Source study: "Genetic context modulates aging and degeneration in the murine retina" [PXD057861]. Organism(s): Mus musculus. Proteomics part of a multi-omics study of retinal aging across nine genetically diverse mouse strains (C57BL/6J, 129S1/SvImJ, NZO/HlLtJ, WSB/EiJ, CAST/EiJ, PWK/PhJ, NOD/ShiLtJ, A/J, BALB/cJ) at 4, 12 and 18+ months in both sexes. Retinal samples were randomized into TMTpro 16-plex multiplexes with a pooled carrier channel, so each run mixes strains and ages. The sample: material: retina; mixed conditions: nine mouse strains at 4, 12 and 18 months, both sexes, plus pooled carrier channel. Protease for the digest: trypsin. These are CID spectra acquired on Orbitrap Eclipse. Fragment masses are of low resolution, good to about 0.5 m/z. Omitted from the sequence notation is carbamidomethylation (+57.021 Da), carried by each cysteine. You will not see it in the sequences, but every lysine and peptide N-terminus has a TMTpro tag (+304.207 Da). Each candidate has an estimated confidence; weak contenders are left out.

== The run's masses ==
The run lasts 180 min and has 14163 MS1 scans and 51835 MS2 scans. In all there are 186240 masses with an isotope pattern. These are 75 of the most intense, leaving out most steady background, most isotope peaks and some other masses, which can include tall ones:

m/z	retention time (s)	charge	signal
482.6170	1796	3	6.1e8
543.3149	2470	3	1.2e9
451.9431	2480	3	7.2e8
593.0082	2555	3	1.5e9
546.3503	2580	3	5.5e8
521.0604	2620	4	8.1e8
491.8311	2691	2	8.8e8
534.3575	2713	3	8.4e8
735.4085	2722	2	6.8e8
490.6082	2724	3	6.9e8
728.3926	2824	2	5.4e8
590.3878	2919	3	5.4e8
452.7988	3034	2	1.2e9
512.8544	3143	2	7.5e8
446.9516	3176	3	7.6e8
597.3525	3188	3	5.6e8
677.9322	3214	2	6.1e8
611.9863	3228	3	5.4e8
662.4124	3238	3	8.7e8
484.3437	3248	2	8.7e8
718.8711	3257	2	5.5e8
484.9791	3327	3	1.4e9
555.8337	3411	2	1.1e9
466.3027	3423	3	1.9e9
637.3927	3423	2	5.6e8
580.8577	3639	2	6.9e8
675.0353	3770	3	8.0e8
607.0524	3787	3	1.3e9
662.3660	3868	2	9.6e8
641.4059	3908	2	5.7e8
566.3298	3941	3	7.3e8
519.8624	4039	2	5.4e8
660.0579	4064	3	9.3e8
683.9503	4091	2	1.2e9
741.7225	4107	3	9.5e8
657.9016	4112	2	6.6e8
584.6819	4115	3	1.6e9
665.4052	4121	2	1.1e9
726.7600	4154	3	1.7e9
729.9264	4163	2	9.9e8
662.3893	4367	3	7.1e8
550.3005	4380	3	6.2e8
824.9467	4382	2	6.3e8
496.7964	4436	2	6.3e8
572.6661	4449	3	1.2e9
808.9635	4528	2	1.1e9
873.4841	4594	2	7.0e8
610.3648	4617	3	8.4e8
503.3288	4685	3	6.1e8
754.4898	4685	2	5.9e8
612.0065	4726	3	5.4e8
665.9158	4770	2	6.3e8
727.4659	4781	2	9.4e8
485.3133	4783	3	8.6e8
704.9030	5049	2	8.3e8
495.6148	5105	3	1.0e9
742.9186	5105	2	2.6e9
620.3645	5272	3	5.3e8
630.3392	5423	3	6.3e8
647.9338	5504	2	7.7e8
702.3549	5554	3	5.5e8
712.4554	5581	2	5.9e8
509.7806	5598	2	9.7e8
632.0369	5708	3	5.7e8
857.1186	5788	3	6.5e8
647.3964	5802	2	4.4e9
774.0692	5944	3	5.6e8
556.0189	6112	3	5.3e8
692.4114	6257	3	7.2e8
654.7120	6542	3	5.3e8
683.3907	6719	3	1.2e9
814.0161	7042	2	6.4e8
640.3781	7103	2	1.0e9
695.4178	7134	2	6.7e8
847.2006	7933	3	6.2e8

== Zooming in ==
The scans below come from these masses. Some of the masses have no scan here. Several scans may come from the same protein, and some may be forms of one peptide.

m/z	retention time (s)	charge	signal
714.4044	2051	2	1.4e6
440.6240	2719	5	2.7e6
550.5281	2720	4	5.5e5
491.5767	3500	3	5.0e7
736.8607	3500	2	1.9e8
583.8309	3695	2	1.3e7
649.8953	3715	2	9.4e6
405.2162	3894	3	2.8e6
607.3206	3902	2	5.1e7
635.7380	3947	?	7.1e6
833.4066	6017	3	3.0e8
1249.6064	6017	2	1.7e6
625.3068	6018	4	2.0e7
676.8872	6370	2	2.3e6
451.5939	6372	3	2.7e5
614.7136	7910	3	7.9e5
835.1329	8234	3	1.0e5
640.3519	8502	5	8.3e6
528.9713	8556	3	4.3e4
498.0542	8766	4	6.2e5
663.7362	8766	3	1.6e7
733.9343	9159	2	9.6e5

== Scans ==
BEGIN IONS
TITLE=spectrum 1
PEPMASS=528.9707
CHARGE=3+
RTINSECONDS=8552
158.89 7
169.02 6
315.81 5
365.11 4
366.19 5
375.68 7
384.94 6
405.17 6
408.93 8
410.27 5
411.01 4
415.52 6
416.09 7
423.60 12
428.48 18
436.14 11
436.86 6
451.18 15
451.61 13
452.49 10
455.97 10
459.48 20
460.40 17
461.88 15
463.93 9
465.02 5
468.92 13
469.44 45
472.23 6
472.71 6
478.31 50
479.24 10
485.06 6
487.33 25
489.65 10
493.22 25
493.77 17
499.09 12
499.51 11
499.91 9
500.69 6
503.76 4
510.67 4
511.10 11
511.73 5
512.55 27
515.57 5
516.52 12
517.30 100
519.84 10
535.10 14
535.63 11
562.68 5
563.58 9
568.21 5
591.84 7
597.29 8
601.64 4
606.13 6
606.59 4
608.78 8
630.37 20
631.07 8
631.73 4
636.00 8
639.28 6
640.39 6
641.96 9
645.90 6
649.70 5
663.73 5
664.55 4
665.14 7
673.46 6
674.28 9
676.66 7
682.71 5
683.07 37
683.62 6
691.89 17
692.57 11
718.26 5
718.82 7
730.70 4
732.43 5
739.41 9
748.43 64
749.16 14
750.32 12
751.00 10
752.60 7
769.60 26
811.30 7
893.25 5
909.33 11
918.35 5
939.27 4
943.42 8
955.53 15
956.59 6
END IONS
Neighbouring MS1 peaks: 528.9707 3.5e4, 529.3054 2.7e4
Assigned peaks:
517.30,y6
630.37,y7 +I
769.60,b4
955.53,b5 +W
478.31,b5++
535.10,b6++ +I
563.58,b7++ +G
591.84,b8++ +G
691.89,b10++ +SI
748.43,b11++ +L
683.07,b10-H2O++
739.41,b11-H2O++
640.39,a3
956.59,b5 isotope
Proposed peptide: LYSTWIGGSILA
Certainty: 90%

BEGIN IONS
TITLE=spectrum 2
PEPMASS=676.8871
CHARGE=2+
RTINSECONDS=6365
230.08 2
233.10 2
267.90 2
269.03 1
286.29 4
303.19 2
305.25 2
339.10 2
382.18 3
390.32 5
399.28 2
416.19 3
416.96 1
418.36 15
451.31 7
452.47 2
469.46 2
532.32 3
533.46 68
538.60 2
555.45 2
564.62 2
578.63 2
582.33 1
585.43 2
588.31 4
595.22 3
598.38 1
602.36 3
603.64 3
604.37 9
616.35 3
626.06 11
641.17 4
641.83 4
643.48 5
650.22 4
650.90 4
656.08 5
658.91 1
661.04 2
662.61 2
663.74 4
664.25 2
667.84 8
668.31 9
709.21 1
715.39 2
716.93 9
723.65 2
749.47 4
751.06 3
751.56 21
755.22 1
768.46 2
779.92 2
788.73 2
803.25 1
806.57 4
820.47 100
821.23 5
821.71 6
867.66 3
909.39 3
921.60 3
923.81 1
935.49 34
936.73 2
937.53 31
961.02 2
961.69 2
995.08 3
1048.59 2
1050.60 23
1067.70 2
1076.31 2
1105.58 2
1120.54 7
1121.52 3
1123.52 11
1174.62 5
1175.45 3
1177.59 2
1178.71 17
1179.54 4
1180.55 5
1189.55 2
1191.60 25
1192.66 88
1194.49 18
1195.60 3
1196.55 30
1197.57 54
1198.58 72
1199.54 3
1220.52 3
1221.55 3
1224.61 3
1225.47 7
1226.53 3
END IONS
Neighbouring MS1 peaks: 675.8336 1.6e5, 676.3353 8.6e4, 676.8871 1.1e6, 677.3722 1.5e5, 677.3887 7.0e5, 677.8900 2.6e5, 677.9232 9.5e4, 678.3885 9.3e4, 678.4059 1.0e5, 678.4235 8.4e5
Assigned peaks:
303.19,y2 +QR
416.19,y3 +L
602.36,y4 +W
749.47,y5 +F
820.47,y6 +A
935.49,y7 +D
418.36,b1 +I
533.46,b2 +D
604.37,b3 +A
751.56,b4 +F
937.53,b5 +W
1050.60,b6 +L
1178.71,b7 +Q
399.28,y3-NH3
585.43,y4-NH3
390.32,a1
667.84,precursor-H2O++
1179.54,b7 isotope
Proposed peptide: IDAFWLQR
Certainty: 99%

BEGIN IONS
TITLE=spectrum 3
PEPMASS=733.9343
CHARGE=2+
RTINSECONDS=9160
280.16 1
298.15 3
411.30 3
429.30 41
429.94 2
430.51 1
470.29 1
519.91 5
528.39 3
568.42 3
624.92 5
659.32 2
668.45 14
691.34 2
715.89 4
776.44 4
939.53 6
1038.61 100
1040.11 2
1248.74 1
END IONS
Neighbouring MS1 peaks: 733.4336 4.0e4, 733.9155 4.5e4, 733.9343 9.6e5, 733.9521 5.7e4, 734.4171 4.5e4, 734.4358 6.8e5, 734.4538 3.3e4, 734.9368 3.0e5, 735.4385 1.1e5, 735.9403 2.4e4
Assigned peaks:
429.30,y4
528.39,y5 +V
776.44,b4
939.53,b5 +Y
1038.61,b6 +V
1248.74,b8 +PL
668.45,b9++ +S
411.30,y4-H2O
Proposed peptide: ATLWYVPLSL
Certainty: 90%

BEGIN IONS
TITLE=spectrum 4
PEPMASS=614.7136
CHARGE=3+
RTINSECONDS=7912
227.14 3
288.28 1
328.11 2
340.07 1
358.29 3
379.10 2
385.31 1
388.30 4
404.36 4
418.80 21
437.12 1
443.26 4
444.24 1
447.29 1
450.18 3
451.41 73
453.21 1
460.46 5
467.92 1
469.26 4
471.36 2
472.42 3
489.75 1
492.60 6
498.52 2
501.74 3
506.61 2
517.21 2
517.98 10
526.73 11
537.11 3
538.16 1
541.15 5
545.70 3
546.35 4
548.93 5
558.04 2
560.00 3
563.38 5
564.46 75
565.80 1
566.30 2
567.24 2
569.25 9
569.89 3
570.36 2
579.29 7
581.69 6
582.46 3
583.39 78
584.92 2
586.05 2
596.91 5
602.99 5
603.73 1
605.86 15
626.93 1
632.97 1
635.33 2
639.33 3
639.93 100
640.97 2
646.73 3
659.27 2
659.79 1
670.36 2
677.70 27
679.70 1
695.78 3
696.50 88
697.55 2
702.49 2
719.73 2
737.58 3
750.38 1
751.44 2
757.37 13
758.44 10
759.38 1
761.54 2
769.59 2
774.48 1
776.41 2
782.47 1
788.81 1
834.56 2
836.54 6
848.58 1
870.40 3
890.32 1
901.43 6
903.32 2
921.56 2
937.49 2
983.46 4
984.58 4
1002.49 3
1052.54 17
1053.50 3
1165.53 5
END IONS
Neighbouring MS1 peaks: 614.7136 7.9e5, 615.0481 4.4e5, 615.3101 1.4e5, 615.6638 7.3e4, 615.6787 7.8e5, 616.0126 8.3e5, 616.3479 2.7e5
Assigned peaks:
451.41,y1 +K
564.46,y2 +I
677.70,y3 +I
646.73,y9++
404.36,b1 +V
737.58,b4 +FDA
836.54,b5 +V
418.80,b5++
469.26,b6++ +T
1052.54,b7 +D
526.73,b7++
583.39,b8++ +I
639.93,b9++ +I
696.50,b10++ +I
517.98,b7-H2O++
1053.50,b7 isotope
Proposed peptide: VFDAVTDIIIK
Certainty: 99%

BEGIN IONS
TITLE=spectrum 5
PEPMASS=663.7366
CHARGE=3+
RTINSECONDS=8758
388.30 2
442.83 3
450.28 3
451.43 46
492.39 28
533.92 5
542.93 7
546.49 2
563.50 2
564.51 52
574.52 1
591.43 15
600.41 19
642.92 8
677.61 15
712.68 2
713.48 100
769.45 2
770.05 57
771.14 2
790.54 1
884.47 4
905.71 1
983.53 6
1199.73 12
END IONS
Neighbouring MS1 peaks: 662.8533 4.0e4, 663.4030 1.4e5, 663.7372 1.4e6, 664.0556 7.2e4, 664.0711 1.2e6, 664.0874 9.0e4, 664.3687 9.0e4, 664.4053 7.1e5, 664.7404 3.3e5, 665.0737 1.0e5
Relative to scan 4, this peptide measures about 147.07 Da heavier. Recurring here: scan 4's y1, y2 and y3. Shifted by that mass, divided by the ion's charge: that scan's b4 to 884.47 (b5 here), b5 to 983.53 (b6 here), b5++ to 492.39 (b6++ here), b6++ to 542.93 (b7++ here), b7 to 1199.73 (b8 here).
Assigned peaks:
451.43,y1 +K
564.51,y2 +I
677.61,y3 +I
905.71,y5 +DI
769.45,y11++
884.47,b5
442.83,b5++
983.53,b6 +V
492.39,b6++
542.93,b7++ +T
1199.73,b8 +D
600.41,b8++
713.48,b10++ +II
546.49,y2-H2O
533.92,b7-H2O++
591.43,b8-H2O++
Proposed peptide: FVFDAVTDIIIK
Certainty: 99%

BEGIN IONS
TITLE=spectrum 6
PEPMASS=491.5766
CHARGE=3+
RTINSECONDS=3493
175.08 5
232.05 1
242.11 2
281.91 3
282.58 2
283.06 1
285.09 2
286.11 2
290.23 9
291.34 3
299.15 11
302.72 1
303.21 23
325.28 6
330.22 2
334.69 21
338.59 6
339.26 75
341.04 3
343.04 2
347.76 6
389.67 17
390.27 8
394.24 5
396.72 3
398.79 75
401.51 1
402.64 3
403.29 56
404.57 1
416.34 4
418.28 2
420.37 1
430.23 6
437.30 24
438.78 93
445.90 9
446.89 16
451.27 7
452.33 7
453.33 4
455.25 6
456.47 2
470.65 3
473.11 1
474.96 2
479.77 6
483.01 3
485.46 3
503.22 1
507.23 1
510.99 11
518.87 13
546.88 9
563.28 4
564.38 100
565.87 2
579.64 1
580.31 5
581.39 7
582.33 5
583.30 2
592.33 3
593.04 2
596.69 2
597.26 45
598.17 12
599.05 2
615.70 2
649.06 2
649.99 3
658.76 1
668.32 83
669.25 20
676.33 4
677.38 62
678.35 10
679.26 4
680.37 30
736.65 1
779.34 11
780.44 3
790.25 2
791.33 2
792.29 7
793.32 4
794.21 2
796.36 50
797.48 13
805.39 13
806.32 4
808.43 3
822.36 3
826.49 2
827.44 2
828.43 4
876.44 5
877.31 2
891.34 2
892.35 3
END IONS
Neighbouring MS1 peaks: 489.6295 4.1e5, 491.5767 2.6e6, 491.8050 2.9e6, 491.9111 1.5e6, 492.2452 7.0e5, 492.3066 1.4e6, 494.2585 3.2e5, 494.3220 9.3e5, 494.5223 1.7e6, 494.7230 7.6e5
Assigned peaks:
175.08,y1 +R
290.23,y2 +D
437.30,y3 +F
597.26,y4 +C
299.15,y4++
668.32,y5 +A
334.69,y5++
796.36,y6 +Q
398.79,y6++
455.25,y7++ +I
564.38,b3 +DSG
677.38,b4 +I
339.26,b4++
805.39,b5 +Q
403.29,b5++
876.44,b6 +A
438.78,b6++
592.33,b8++ +CF
779.34,y6-NH3
389.67,y6-H2O++
598.17,y4 isotope
669.25,y5 isotope
678.35,b4 isotope
780.44,y6-NH3 isotope
797.48,y6 isotope
806.32,b5 isotope
877.31,b6 isotope
Proposed peptide: DSGIQACFDR
Certainty: 99%

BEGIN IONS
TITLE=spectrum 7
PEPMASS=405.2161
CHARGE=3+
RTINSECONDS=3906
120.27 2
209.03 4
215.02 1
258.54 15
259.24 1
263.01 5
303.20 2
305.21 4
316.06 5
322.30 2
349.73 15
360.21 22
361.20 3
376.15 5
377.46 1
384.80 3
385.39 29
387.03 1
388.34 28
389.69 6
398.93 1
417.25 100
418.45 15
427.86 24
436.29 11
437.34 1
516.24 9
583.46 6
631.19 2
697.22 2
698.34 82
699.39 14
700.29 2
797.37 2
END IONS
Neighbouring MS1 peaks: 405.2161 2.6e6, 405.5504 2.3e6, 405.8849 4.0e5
Assigned peaks:
303.20,y2 +QR
360.21,y3 +G
417.25,y4 +G
209.03,y4++
516.24,y5 +V
258.54,y5++
316.06,y6++ +D
389.69,y7++ +F
436.29,b1 +M
583.46,b2 +F
698.34,b3 +D
349.73,b3++
797.37,b4 +V
427.86,b5++ +G
361.20,y3 isotope
418.45,y4 isotope
437.34,b1 isotope
699.39,b3 isotope
Proposed peptide: MFDVGGQR
Certainty: 99%

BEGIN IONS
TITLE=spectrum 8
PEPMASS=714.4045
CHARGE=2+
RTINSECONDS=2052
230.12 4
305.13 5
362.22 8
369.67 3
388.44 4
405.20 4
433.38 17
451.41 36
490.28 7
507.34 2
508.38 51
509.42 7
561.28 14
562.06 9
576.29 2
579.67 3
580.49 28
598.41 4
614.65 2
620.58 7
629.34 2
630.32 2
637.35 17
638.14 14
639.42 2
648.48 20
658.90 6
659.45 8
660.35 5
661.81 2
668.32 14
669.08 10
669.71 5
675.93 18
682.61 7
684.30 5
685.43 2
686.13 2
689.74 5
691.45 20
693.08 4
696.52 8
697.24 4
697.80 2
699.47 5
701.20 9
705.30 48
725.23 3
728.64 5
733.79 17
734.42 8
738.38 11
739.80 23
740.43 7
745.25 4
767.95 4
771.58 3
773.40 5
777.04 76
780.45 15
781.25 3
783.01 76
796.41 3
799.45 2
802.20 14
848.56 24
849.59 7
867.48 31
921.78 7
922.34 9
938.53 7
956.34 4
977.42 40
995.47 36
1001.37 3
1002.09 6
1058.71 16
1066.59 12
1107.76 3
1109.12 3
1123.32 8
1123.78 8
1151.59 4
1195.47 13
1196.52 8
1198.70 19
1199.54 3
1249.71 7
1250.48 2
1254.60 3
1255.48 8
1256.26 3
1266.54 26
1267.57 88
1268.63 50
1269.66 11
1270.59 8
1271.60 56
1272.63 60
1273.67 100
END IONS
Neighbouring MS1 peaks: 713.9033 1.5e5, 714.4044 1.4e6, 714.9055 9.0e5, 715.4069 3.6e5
Assigned peaks:
451.41,y1 +K
580.49,y2 +E
780.45,y4 +AE
867.48,y5 +S
938.53,y6 +A
995.47,y7 +G
1066.59,y8 +A
362.22,b1 +G
433.38,b2 +A
561.28,b4 +GA
648.48,b5 +S
848.56,b7 +AE
691.45,y3-H2O or a6
705.30,precursor-H2O++
Proposed peptide: GAGASAEEK
Certainty: 99%

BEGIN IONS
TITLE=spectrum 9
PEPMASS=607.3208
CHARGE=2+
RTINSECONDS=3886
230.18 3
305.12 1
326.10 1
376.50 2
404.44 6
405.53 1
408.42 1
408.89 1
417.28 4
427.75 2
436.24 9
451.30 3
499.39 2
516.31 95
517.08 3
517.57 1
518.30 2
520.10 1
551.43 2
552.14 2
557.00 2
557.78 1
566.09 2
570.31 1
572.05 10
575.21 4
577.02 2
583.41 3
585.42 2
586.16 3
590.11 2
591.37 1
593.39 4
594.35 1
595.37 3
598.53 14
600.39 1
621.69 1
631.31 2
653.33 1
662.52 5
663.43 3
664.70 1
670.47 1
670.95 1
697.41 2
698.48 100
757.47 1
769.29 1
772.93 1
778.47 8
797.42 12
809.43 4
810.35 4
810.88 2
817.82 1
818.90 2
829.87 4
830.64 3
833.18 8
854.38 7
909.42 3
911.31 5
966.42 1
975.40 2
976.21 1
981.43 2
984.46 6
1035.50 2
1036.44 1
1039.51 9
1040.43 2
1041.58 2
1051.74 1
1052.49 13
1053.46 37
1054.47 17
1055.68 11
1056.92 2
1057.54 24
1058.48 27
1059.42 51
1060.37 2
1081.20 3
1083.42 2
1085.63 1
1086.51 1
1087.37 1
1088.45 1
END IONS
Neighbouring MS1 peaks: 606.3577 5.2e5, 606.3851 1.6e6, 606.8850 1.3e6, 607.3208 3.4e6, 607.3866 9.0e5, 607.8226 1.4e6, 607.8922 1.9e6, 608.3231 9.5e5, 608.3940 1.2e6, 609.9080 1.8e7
Same neutral mass as scan 7, in a different charge state and at about the same time. Recurring here: that scan's b1, b2, b3, b4, y4 and y5.
Assigned peaks:
417.28,y4
516.31,y5 +V
778.47,y7 +FD
436.24,b1 +M
583.41,b2 +F
698.48,b3 +D
797.42,b4 +V
854.38,b5 +G
911.31,b6 +G
1039.51,b7 +Q
499.39,y5-NH3
598.53,precursor-H2O++
1040.43,b7 isotope
Proposed peptide: MFDVGGQR
Certainty: 99%

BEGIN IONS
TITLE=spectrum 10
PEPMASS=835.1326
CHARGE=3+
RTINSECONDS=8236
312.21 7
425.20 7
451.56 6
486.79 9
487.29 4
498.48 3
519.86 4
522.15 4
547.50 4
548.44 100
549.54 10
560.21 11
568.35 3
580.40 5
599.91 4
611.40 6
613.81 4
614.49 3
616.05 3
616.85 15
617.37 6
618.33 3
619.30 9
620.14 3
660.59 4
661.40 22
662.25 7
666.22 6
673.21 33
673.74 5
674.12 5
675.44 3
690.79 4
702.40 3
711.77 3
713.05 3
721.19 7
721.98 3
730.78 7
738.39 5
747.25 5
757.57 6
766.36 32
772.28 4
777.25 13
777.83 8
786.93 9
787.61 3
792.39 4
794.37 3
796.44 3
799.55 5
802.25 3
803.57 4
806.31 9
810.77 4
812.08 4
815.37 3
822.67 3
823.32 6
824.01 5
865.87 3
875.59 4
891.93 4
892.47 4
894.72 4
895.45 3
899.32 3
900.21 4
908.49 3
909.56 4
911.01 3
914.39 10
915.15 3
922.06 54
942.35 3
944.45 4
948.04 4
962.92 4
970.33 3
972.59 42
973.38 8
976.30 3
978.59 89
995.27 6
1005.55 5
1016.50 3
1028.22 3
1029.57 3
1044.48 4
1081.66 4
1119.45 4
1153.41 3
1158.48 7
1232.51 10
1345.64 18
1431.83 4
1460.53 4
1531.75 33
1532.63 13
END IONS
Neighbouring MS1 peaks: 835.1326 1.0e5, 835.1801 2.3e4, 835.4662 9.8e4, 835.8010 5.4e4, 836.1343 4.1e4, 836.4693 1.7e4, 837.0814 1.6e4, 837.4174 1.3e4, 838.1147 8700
Assigned peaks:
548.44,y2 +PK
661.40,y3 +L
875.59,y5 +DV
972.59,y6 +P
486.79,y6++
1158.48,y8 +DA
892.47,b5
1005.55,b6 +L
1119.45,b7 +N
560.21,b7++
1232.51,b8 +L
616.85,b8++
1345.64,b9 +I
673.21,b9++
1531.75,b11 +DA
766.36,b11++
922.06,b14++ +PDV
806.31,y12++ or b12-H2O++
549.54,y2 isotope
662.25,y3 isotope
1532.63,b11 isotope
Proposed peptide: EDDDLLNLIDAPDVLPK
Certainty: 99%

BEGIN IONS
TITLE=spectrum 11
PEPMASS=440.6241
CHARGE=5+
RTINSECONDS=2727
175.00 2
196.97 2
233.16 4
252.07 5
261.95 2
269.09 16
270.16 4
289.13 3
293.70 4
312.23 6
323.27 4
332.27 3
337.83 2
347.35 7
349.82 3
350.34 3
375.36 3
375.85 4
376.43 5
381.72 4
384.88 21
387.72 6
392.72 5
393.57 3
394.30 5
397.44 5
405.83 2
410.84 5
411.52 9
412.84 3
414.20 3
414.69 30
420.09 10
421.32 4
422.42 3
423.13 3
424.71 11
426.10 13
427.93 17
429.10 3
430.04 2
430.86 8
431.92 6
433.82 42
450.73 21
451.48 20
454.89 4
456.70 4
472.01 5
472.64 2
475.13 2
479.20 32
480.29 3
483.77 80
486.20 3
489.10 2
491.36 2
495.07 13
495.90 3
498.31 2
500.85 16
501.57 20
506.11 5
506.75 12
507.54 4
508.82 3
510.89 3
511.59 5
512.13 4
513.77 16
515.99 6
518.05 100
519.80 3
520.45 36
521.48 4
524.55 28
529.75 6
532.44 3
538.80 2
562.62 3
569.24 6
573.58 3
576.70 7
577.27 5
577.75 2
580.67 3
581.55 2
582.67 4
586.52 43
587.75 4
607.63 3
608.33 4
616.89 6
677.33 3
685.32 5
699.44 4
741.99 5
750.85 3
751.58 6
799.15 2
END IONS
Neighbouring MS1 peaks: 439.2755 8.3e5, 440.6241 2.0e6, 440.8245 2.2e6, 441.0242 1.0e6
Assigned peaks:
312.23,y2 +HR
426.10,y3 +N
586.52,y4 +C
450.73,y7++ +NSI
524.55,y8++ +F
520.45,b6++
384.88,b7+++ or y6-H2O++
Proposed peptide: MHESLHLFNSICNHR
Certainty: 99%

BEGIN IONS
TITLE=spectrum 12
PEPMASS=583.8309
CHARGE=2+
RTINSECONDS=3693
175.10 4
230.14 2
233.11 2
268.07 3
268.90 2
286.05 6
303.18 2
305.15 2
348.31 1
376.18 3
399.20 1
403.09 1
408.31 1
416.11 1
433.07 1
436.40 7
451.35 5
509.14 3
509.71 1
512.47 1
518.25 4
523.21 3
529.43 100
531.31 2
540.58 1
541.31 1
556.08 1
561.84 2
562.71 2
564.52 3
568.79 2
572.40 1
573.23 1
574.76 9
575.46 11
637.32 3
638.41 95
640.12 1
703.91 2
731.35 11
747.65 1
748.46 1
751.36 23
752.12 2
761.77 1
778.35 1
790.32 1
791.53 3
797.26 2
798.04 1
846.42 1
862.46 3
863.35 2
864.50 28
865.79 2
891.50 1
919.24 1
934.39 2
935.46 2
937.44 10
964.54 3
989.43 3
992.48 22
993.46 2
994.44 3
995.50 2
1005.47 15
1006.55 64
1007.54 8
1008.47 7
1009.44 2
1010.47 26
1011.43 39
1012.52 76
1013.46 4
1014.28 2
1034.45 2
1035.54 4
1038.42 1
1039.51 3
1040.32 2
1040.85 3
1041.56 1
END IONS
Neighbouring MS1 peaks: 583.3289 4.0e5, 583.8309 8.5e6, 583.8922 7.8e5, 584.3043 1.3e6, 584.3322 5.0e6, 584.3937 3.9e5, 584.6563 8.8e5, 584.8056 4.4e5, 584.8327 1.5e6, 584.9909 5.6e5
Assigned peaks:
175.10,y1 +R
303.18,y2 +Q
529.43,y4 +II
731.35,y6 +SD
436.40,b1 +M
523.21,b2 +S
638.41,b3 +D
751.36,b4 +I
864.50,b5 +I
992.48,b6 +Q
964.54,a6
574.76,precursor-H2O++
993.46,b6 isotope
Proposed peptide: MSDIIQR
Certainty: 99%

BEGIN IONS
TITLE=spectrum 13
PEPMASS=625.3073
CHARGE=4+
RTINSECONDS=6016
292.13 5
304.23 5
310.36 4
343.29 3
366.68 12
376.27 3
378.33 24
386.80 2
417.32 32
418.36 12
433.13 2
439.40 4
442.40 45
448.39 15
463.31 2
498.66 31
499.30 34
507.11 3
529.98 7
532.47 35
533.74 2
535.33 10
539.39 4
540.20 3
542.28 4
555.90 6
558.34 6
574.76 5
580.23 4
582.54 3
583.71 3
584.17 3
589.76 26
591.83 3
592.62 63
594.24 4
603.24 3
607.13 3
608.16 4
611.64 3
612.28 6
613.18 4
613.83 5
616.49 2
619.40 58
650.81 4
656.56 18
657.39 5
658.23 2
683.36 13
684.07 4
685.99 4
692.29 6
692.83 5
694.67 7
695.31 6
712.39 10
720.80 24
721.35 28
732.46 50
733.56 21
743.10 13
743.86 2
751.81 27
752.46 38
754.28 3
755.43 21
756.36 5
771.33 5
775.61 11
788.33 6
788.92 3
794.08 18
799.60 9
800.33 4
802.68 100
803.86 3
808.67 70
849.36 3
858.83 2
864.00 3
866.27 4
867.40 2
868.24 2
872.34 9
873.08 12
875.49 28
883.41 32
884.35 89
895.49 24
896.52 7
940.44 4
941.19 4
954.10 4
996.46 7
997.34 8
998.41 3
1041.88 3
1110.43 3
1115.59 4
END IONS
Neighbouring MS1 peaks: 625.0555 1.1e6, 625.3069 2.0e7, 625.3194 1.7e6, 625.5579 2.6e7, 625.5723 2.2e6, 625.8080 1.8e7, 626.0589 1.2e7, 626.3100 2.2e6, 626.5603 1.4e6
Assigned peaks:
304.23,y2 +ER
417.32,y3 +L
532.47,y4 +D
619.40,y5 +S
732.46,y6 +L
366.68,y6++
895.49,y7 +Y
448.39,y7++
1115.59,y9 +GY
558.34,y9++
751.81,y13++
808.67,y14++ +L
872.34,y15++ +Q
954.10,y16++ +Y
376.27,b1 +A
463.31,b2 +S
755.43,b4 +EY
378.33,b4++
442.40,b5++ +Q
721.35,b11++
802.68,b12++ +Y
884.35,b13++ +Y
743.10,y13-H2O++
799.60,y14-H2O++
683.36,b10-H2O++
418.36,y3 isotope
733.56,y6 isotope
756.36,b4 isotope
896.52,y7 isotope
Proposed peptide: ASEYQLNDSAGYYLSDLER
Certainty: 99%

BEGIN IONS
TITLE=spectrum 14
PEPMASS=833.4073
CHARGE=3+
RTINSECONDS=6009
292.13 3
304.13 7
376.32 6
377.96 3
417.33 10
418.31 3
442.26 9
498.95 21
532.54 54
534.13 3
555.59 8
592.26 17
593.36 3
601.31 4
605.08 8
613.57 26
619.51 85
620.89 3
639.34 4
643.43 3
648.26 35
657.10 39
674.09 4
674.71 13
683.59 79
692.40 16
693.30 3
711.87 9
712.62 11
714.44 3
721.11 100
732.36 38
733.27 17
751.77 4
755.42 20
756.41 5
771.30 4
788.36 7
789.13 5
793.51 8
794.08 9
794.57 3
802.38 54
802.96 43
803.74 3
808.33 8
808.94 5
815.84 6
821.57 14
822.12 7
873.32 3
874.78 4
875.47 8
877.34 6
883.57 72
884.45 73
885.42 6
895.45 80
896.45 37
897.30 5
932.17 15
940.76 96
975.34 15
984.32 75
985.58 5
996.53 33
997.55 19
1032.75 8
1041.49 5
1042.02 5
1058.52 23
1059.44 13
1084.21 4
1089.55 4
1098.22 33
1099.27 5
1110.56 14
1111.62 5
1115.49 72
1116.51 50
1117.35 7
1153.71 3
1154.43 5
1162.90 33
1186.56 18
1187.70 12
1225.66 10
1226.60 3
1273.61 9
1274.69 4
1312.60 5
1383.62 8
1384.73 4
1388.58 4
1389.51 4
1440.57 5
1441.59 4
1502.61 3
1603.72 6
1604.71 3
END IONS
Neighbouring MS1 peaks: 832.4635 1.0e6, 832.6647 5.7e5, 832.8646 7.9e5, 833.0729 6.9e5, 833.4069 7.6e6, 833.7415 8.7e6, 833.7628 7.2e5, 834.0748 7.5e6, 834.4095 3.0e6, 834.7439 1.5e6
Same neutral mass as scan 13, in a different charge state and at about the same time. The peaks in common include that scan's y2, y3, y5, y6, y7, y9, y13++ and y14++.
Assigned peaks:
304.13,y2 +ER
417.33,y3 +L
619.51,y5 +SD
732.36,y6 +L
895.45,y7 +Y
1058.52,y8 +Y
1115.49,y9 +G
1186.56,y10 +A
1273.61,y11 +S
1388.58,y12 +D
1502.61,y13 +N
751.77,y13++
808.33,y14++ +L
376.32,b1 +A
592.26,b3 +SE
755.42,b4 +Y
442.26,b5++ +Q
996.53,b6 +L
498.95,b6++
1110.56,b7 +N
1225.66,b8 +D
613.57,b8++
1312.60,b9 +S
657.10,b9++
1383.62,b10 +A
692.40,b10++
1440.57,b11 +G
721.11,b11++
1603.72,b12 +Y
802.38,b12++
940.76,b14++ +YL
984.32,b15++ +S
1098.22,b17++ +DL
1162.90,b18++ +E
601.31,y5-H2O
714.44,y6-H2O
683.59,b10-H2O++
711.87,b11-H2O++
793.51,b12-H2O++
1032.75,b16-H2O++
883.57,b5 or b13++
418.31,y3 isotope
593.36,b3 isotope
733.27,y6 isotope
756.41,b4 isotope
896.45,y7 isotope
997.55,b6 isotope
1059.44,y8 isotope
1111.62,b7 isotope
1116.51,y9 isotope
1187.70,y10 isotope
1226.60,b8 isotope
1274.69,y11 isotope
1384.73,b10 isotope
1389.51,y12 isotope
1441.59,b11 isotope
1604.71,b12 isotope
Proposed peptide: ASEYQLNDSAGYYLSDLER
Certainty: 99%

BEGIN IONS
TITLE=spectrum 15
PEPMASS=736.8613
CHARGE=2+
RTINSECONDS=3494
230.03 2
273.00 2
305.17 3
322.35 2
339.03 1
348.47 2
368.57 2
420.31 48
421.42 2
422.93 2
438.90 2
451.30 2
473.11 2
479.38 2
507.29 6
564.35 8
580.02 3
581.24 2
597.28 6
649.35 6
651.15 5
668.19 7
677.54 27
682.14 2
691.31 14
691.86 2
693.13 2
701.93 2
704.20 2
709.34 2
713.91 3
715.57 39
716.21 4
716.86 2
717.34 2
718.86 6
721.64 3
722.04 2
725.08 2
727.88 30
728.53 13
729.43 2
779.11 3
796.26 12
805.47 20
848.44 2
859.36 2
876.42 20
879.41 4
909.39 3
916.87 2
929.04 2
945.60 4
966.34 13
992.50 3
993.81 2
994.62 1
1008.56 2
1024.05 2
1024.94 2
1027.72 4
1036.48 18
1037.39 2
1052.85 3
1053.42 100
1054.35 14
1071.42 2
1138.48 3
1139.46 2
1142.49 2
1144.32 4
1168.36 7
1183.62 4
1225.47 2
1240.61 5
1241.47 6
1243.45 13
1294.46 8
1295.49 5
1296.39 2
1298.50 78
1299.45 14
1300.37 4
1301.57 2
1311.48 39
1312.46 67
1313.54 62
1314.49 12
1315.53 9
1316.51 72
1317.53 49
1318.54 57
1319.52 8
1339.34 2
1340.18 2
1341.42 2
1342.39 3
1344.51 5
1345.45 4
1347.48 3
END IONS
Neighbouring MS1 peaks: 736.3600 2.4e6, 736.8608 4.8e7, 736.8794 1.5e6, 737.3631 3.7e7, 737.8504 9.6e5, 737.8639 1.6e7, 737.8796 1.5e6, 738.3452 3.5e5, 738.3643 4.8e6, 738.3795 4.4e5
Same neutral mass as scan 6, in a different charge state and at about the same time. Recurring here: that scan's b3, b4, b5, b6, y4, y5 and y6.
Assigned peaks:
597.28,y4
668.19,y5 +A
796.26,y6 +Q
909.39,y7 +I
966.34,y8 +G
1053.42,y9 +S
420.31,b1 +D
507.29,b2 +S
564.35,b3 +G
677.54,b4 +I
805.47,b5 +Q
876.42,b6 +A
1036.48,b7 +C
1183.62,b8 +F
1298.50,b9 +D
273.00,y2-NH3
651.15,y5-NH3
649.35,a4
727.88,precursor-H2O++
421.42,b1 isotope
1037.39,b7 isotope
1054.35,y9 isotope
1299.45,b9 isotope
Proposed peptide: DSGIQACFDR
Certainty: 99%

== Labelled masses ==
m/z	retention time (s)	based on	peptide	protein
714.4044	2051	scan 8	GAGASAEEK	Gnat1
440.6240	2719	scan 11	MHESLHLFNSICNHR	Gnat1
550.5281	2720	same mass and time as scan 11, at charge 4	MHESLHLFNSICNHR	Gnat1
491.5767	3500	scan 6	DSGIQACFDR	Gnat1
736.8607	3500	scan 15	DSGIQACFDR	Gnat1
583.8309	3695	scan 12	MSDIIQR	Gnat1
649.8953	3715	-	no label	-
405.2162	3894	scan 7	MFDVGGQR	Gnat1 (or a close relative)
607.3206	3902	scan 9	MFDVGGQR	Gnat1 (or a close relative)
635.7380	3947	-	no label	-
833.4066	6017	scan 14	ASEYQLNDSAGYYLSDLER	Gnat1
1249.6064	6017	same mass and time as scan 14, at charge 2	ASEYQLNDSAGYYLSDLER	Gnat1
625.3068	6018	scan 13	ASEYQLNDSAGYYLSDLER	Gnat1
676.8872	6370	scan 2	IDAFWLQR	Snrnp200
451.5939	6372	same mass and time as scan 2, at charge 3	IDAFWLQR	Snrnp200
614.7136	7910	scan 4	VFDAVTDIIIK	Gnat1 (or a close relative)
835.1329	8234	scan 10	EDDDLLNLIDAPDVLPK	Rhpn2
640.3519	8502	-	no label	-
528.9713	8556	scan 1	LYSTWIGGSILA	Actr1b (or a close relative)
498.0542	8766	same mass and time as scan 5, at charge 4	FVFDAVTDIIIK	Gnat1 (or a close relative)
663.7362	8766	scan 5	FVFDAVTDIIIK	Gnat1 (or a close relative)
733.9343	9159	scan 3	ATLWYVPLSL	Acot7

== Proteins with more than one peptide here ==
- Scans 4, 5, 6, 7, 8, 9, 11, 12, 13, 14 and 15: 8 peptides of Guanine nucleotide-binding protein G(t) subunit alpha-1 (Gnat1, P20612). These scans cover residues 2-10, 119-125, 129-157, 194-201, 239-253 and 330-341 of its 350 residues. 3 of the peptides could also come from a close relative.